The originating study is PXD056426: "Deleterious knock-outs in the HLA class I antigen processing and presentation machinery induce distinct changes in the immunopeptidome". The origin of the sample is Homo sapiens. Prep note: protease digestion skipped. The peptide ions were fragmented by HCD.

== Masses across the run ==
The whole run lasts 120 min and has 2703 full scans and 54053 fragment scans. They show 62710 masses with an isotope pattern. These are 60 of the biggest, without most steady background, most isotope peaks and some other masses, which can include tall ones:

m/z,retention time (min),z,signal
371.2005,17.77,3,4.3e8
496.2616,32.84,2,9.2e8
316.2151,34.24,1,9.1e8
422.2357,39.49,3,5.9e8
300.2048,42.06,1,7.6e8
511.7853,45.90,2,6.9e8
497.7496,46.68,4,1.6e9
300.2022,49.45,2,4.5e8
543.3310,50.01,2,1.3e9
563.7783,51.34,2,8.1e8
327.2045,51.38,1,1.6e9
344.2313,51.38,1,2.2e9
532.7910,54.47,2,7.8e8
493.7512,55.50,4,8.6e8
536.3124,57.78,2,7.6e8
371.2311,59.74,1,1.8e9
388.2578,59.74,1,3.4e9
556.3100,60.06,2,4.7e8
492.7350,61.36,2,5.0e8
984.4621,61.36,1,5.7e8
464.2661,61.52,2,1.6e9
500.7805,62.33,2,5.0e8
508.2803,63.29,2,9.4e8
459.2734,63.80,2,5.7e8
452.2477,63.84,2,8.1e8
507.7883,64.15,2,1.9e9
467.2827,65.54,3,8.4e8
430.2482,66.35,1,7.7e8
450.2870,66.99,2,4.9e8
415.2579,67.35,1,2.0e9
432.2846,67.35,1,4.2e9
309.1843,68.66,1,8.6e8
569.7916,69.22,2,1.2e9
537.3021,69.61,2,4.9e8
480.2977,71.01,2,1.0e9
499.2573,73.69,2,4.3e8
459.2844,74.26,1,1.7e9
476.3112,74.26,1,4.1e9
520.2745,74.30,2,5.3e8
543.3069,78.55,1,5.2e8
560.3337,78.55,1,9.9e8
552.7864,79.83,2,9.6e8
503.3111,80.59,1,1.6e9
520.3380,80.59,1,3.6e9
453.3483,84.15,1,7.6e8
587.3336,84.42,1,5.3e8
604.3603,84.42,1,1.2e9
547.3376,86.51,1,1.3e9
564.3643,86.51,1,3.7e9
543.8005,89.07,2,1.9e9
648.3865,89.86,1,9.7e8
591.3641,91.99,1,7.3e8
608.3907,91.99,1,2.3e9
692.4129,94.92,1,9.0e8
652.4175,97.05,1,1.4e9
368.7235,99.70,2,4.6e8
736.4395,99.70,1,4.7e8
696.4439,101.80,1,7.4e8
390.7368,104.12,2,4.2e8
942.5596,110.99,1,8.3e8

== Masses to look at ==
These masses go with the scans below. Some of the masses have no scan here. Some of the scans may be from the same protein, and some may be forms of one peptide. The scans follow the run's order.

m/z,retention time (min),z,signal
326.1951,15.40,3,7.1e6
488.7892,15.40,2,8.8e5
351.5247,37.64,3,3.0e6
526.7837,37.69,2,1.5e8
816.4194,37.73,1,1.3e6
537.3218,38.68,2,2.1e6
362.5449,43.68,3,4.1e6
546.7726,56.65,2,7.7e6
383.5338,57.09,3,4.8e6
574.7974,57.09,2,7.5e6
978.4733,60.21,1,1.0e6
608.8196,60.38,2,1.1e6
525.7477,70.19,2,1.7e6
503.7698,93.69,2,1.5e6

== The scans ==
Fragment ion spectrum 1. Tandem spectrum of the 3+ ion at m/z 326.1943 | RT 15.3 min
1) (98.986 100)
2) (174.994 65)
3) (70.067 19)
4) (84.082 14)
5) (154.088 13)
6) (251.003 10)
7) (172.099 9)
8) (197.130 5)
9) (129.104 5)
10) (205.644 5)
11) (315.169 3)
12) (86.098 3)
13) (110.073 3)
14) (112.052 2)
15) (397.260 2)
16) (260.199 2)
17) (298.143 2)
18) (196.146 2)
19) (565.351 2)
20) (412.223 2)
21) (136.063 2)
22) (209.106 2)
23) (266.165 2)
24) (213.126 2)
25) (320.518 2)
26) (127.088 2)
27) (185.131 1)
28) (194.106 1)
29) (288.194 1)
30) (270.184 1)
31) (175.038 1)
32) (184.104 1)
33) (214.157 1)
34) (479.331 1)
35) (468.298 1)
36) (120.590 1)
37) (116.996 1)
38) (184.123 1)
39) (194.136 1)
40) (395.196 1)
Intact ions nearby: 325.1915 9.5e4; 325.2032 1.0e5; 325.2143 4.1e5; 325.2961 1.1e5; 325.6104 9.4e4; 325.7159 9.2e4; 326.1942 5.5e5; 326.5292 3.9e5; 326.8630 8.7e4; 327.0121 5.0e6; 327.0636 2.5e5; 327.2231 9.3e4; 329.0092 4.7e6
Peptide call: KEGPPAHKL (90%)
Marked peaks:
y2	260.199
y3	397.260
y4	468.298
y5	565.351
b3	315.169
b4	412.223
b3-NH3	298.143
b4-NH3	395.196
prec-NH3^3	320.518
P immonium	70.067
K-NH3 immonium	84.082
L/I immonium	86.098
H immonium	110.073

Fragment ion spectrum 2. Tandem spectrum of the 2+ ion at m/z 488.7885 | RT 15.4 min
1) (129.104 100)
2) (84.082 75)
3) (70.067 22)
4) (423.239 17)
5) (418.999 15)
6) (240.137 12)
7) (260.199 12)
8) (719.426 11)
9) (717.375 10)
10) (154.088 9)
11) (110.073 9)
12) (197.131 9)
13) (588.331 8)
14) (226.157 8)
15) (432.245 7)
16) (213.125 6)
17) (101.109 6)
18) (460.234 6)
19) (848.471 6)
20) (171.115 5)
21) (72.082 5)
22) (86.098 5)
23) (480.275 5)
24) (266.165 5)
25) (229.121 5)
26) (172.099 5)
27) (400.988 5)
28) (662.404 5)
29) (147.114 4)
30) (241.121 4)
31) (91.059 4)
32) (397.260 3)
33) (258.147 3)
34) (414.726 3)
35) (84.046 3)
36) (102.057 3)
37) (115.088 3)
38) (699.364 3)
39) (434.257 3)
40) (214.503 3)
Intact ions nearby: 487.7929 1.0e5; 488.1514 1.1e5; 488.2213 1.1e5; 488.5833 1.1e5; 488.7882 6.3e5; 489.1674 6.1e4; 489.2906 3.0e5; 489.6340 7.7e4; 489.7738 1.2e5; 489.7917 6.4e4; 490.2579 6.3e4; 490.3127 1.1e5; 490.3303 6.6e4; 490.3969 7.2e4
Peptide call: KEGPPAHKL (99%)
Marked peaks:
y2	260.199
y3	397.260
y6	662.404
y7	719.426
y8	848.471
b2	258.147
b7	717.375
b8^2	423.239
b2-H2O	240.137
b2-NH3	241.121
b7-H2O	699.364
b8-NH3^2	414.726
a1	101.109
prec-NH3^2	480.275
internal PAHK	434.257
P immonium	70.067
E-H2O immonium	84.046
K-NH3 immonium	84.082
L/I immonium	86.098
E immonium	102.057
H immonium	110.073

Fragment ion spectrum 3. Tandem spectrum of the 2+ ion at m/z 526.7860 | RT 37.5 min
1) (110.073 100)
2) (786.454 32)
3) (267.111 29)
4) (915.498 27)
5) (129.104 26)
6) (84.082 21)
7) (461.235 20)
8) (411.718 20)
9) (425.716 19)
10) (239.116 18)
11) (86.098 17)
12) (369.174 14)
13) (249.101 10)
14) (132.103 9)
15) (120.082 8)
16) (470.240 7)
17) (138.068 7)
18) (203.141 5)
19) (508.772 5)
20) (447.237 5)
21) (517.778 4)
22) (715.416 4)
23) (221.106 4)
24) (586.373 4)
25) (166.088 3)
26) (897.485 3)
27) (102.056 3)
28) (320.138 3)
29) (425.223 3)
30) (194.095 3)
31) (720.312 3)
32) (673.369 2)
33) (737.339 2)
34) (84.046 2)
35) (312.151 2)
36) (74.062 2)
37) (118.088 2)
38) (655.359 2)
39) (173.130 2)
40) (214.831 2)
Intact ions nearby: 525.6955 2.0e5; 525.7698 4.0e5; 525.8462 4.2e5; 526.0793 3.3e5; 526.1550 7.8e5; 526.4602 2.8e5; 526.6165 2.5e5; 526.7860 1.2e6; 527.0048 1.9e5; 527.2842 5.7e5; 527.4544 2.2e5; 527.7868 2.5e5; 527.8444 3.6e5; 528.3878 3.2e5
Peptide call: HEAERNIAL (99%)
Marked peaks:
y1	132.103
y2	203.141
y5	586.373
y6	715.416
y7	786.454
y8	915.498
b2	267.111
b5^2	312.151
b6	737.339
b6^2	369.174
b7^2	425.716
b8^2	461.235
y8-H2O	897.485
b2-H2O	249.101
b3-H2O	320.138
b6-NH3	720.312
a2	239.116
prec-H2O^2	517.778
E-H2O immonium	84.046
L/I immonium	86.098
E immonium	102.056
H immonium	110.073

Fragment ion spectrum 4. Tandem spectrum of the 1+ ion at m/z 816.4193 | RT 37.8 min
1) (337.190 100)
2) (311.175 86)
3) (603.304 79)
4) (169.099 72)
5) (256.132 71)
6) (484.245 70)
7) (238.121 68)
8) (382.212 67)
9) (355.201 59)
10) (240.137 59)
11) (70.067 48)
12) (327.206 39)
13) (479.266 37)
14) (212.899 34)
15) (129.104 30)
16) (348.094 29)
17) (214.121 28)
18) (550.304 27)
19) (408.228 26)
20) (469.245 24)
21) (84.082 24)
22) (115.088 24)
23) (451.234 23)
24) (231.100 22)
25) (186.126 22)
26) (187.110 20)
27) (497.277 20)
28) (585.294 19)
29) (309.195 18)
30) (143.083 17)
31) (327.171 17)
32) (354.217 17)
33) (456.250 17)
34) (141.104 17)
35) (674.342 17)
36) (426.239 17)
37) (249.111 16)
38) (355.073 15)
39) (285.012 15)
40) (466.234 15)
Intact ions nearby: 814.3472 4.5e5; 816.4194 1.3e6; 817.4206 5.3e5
Peptide call: AAAPASVET (99%)
Marked peaks:
y2	249.111
y6	603.304
y7	674.342
b2	143.083
b3	214.121
b4	311.175
b5	382.212
b6	469.245
y2-H2O	231.100
y6-H2O	585.294
b6-H2O	451.234
b7-H2O	550.304
a2	115.088
a3	186.126
a5	354.217
internal PAS-H2O	238.121
internal AAP	240.137
internal PAS	256.132
internal APAS	327.171
internal PASV	355.201
internal PASVE	484.245
P immonium	70.067

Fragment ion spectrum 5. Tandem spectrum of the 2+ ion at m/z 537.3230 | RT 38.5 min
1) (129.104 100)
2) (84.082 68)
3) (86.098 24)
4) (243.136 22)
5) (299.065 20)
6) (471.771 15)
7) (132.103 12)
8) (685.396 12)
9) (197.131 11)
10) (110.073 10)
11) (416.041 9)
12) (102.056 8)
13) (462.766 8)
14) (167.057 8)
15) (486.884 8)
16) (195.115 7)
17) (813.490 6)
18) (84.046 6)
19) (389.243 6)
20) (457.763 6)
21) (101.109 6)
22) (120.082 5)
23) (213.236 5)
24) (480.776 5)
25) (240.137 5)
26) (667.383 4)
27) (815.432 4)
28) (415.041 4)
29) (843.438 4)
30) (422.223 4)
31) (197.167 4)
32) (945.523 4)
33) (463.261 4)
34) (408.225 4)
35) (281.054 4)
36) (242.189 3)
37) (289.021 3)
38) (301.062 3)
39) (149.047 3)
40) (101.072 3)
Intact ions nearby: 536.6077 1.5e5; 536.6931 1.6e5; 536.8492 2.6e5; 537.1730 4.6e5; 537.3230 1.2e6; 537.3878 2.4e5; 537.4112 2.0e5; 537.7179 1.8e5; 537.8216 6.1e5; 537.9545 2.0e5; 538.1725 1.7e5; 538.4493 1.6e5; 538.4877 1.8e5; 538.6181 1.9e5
Peptide call: KLQESVKEI (90%)
Marked peaks:
y1	132.103
y3	389.243
b2	242.189
b6	685.396
b7	813.490
b8^2	471.771
y2-H2O	243.136
b6-H2O	667.383
b8-H2O^2	462.766
b8-NH3^2	463.261
a1	101.109
E-H2O immonium	84.046
K-NH3 immonium	84.082
L/I immonium	86.098
Q immonium	101.072
E immonium	102.056

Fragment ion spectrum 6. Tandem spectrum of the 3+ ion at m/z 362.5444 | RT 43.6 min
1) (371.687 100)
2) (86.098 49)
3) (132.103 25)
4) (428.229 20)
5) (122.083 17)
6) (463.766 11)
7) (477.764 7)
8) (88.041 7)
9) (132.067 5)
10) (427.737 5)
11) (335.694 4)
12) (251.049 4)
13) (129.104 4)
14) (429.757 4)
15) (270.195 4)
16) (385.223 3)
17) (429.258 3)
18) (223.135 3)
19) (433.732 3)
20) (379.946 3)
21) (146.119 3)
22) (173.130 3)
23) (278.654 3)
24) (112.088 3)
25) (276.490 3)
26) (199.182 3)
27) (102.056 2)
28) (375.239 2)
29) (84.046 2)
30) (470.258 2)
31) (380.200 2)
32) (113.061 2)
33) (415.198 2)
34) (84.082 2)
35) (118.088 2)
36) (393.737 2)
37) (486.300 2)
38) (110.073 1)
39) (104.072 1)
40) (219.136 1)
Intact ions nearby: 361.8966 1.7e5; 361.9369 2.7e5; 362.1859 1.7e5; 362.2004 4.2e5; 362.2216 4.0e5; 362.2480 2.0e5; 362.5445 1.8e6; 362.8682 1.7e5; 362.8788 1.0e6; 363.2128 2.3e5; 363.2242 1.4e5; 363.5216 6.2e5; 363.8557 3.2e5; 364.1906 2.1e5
Peptide call: no reliable match

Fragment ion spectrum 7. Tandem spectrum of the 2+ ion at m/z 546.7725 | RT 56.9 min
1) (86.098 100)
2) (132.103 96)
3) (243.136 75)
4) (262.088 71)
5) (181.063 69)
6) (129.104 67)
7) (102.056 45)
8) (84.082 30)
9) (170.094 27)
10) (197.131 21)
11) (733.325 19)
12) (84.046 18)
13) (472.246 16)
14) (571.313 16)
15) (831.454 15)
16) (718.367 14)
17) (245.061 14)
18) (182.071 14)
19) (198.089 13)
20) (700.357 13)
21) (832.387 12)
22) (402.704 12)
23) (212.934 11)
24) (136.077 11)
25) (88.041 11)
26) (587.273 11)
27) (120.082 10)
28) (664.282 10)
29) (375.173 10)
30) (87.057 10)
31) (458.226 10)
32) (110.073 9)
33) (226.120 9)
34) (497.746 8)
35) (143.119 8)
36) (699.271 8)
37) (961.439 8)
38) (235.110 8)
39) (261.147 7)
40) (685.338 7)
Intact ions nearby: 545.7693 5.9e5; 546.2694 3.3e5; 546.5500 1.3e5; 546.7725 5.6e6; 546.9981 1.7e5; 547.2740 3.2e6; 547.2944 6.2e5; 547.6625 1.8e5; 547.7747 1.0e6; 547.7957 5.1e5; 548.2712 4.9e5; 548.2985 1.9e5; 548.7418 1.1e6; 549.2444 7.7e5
Peptide call: NM[Oxidation]IDKDVEL (99%)
Marked peaks:
y1	132.103
y2	261.147
y6	718.367
y7	831.454
b2	262.088
b3	375.173
b6	733.325
b8	961.439
y2-H2O	243.136
y6-H2O	700.357
b2-CH4SO	198.089
b2-NH3	245.061
a1	87.057
internal DKDV	458.226
internal IDKD	472.246
E-H2O immonium	84.046
K-NH3 immonium	84.082
L/I immonium	86.098
D immonium	88.041
E immonium	102.056

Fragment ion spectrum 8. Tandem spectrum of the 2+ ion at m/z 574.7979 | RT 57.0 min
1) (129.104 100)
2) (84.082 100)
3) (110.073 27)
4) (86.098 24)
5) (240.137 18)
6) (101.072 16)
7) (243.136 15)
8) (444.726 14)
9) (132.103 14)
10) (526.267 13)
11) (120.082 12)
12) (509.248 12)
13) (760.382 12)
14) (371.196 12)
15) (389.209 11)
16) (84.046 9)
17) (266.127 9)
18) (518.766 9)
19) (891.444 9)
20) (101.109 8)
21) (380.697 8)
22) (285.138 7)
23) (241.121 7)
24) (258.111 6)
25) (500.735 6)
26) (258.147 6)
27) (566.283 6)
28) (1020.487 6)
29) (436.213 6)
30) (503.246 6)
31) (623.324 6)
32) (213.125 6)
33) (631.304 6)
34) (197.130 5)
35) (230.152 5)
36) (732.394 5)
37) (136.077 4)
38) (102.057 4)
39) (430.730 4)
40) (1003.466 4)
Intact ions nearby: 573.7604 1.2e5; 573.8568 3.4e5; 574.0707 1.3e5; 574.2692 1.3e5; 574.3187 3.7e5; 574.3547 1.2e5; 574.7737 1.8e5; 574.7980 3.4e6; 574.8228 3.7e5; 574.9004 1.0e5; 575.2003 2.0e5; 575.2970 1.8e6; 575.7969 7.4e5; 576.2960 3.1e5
Peptide call: KEAFFHQEL (99%)
Marked peaks:
y1	132.103
y3	389.209
y4	526.267
y7	891.444
y8	1020.487
b2	258.147
b5	623.324
b6	760.382
b6^2	380.697
b7^2	444.726
b8^2	509.248
y2-H2O	243.136
y3-H2O	371.196
y8-NH3	1003.466
b2-H2O	240.137
b2-NH3	241.121
b7-NH3^2	436.213
b8-NH3^2	500.735
a1	101.109
a2	230.152
a6	732.394
prec-NH3^2	566.283
internal QE	258.111
internal HQ	266.127
internal FH	285.138
internal AFFH	503.246
E-H2O immonium	84.046
K-NH3 immonium	84.082
L/I immonium	86.098
Q immonium	101.072
E immonium	102.057
H immonium	110.073
F immonium	120.082

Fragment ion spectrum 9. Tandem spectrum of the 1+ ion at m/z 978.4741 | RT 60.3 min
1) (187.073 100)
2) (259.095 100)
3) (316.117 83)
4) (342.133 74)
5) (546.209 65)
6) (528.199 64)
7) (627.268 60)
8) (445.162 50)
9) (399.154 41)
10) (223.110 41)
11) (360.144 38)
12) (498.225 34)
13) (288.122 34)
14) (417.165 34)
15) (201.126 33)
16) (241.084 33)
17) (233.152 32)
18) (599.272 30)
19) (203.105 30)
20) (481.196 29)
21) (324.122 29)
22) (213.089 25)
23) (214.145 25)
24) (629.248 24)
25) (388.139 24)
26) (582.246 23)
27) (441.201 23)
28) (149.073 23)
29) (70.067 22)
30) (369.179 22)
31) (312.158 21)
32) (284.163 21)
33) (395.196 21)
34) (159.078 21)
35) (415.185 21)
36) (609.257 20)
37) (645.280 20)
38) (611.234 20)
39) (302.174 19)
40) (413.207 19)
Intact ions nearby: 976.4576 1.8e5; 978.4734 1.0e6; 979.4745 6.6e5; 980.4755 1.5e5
Peptide call: GEEETVTTL (99%)
Marked peaks:
y2	233.152
b2	187.073
b3	316.117
b4	445.162
b5	546.209
b6	645.280
b5-H2O	528.199
b6-H2O	627.268
a2	159.078
a3	288.122
a4	417.165
internal TVT-H2O	284.163
internal TVT	302.174
internal EET-H2O	342.133
internal EET	360.144
internal EEE	388.139

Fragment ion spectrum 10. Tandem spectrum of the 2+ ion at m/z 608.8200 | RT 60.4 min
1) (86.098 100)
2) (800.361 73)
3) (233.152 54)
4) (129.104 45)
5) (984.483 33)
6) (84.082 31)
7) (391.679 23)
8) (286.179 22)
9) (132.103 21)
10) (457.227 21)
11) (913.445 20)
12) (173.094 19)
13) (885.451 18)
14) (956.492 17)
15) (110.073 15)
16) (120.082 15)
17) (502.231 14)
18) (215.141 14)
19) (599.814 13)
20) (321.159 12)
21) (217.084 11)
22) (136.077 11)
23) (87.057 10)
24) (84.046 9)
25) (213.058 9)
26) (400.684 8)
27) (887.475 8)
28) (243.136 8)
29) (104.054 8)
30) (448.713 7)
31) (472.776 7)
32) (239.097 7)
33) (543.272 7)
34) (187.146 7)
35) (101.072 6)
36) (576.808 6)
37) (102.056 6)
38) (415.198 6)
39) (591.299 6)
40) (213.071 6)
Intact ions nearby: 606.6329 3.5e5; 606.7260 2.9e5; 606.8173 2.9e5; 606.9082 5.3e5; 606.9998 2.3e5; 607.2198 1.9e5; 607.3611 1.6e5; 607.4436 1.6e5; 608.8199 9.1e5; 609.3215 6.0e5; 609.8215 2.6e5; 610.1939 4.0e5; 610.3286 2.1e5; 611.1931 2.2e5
Peptide call: REESPSNLATL (99%)
Marked peaks:
y1	132.103
y2	233.152
b3	415.198
b4	502.231
b7	800.361
b7^2	400.684
b8	913.445
b8^2	457.227
b9	984.483
b10^2	543.272
y2-H2O	215.141
y3-H2O	286.179
b7-H2O^2	391.679
b8-NH3^2	448.713
a8	885.451
a9	956.492
prec-H2O^2	599.814
internal AT	173.094
internal ES	217.084
E-H2O immonium	84.046
L/I immonium	86.098
N immonium	87.057
E immonium	102.056

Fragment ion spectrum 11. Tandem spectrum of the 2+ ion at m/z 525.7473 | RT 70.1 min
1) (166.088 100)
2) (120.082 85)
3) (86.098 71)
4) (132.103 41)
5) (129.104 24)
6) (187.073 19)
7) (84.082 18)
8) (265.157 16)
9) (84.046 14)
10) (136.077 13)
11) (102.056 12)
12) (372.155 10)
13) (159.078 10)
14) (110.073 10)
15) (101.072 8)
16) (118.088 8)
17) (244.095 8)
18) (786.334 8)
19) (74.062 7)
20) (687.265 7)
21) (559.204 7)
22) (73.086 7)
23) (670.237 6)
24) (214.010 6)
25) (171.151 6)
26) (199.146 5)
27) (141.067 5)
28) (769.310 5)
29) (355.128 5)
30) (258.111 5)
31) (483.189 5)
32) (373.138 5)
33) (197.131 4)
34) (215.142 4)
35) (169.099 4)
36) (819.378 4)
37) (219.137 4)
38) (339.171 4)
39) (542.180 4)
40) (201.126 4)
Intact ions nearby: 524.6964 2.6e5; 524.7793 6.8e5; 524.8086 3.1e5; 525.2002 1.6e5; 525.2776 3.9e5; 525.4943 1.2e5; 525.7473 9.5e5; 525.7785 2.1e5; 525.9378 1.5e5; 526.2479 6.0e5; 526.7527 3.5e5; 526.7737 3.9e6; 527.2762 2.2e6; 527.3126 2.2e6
Peptide call: GEENEQVVF (99%)
Marked peaks:
y1	166.088
y2	265.157
b2	187.073
b5	559.204
b6	687.265
b7	786.334
b5-NH3	542.180
b6-NH3	670.237
b7-NH3	769.310
a2	159.078
internal VV-CO	171.151
internal VV	199.146
internal EN	244.095
internal EQ	258.111
internal EEN-H2O	355.128
internal NEQ	372.155
internal EEN	373.138
E-H2O immonium	84.046
Q immonium	101.072
E immonium	102.056
F immonium	120.082

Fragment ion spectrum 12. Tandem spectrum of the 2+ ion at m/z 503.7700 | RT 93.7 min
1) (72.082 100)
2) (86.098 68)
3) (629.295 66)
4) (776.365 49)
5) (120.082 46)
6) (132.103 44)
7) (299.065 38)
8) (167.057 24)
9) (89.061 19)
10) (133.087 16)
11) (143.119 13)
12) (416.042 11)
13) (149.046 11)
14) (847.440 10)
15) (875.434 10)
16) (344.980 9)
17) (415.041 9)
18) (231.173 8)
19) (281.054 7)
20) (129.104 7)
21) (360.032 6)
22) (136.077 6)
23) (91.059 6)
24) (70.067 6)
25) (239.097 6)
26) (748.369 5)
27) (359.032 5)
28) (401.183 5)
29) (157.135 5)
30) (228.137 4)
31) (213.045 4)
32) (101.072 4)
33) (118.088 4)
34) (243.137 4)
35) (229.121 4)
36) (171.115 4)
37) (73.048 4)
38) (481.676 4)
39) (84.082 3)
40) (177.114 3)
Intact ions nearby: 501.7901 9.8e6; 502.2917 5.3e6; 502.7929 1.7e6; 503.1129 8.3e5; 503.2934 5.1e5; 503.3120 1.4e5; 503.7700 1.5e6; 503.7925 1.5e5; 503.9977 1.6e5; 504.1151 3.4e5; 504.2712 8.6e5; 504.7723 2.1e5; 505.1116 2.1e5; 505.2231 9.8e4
Peptide call: REDLDFVL (99%)
Marked peaks:
y1	132.103
y2	231.173
b3	401.183
b5	629.295
b6	776.365
b7	875.434
a6	748.369
a7	847.440
internal DL	229.121
V immonium	72.082
L/I immonium	86.098
F immonium	120.082

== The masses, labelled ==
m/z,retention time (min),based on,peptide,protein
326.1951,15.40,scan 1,KEGPPAHKL,ERCC6L2
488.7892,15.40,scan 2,KEGPPAHKL,ERCC6L2
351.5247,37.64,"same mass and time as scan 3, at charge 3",HEAERNIAL,RGPD3 (or a close relative)
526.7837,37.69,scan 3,HEAERNIAL,RGPD3 (or a close relative)
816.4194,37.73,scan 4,AAAPASVET,ENAH
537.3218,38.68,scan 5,KLQESVKEI,BBS5
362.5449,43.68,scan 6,unlabelled,-
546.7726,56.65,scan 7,NM[Oxidation]IDKDVEL,COBLL1
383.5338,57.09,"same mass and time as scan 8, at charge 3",KEAFFHQEL,GTF3C5
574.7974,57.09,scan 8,KEAFFHQEL,GTF3C5
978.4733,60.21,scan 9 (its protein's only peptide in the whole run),GEEETVTTL,ERBIN (rests on one peptide)
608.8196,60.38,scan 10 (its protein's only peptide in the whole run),REESPSNLATL,HID1 (rests on one peptide)
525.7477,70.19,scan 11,GEENEQVVF,RGPD3 (or a close relative)
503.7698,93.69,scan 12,REDLDFVL,ABCC1

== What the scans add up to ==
- Scans 3 and 11: 2 peptides of RanBP2-like and GRIP domain-containing protein 3 (RGPD3, A6NKT7). These scans cover residues 189-197 and 1350-1358 of its 1758 residues. Each could also come from a close relative.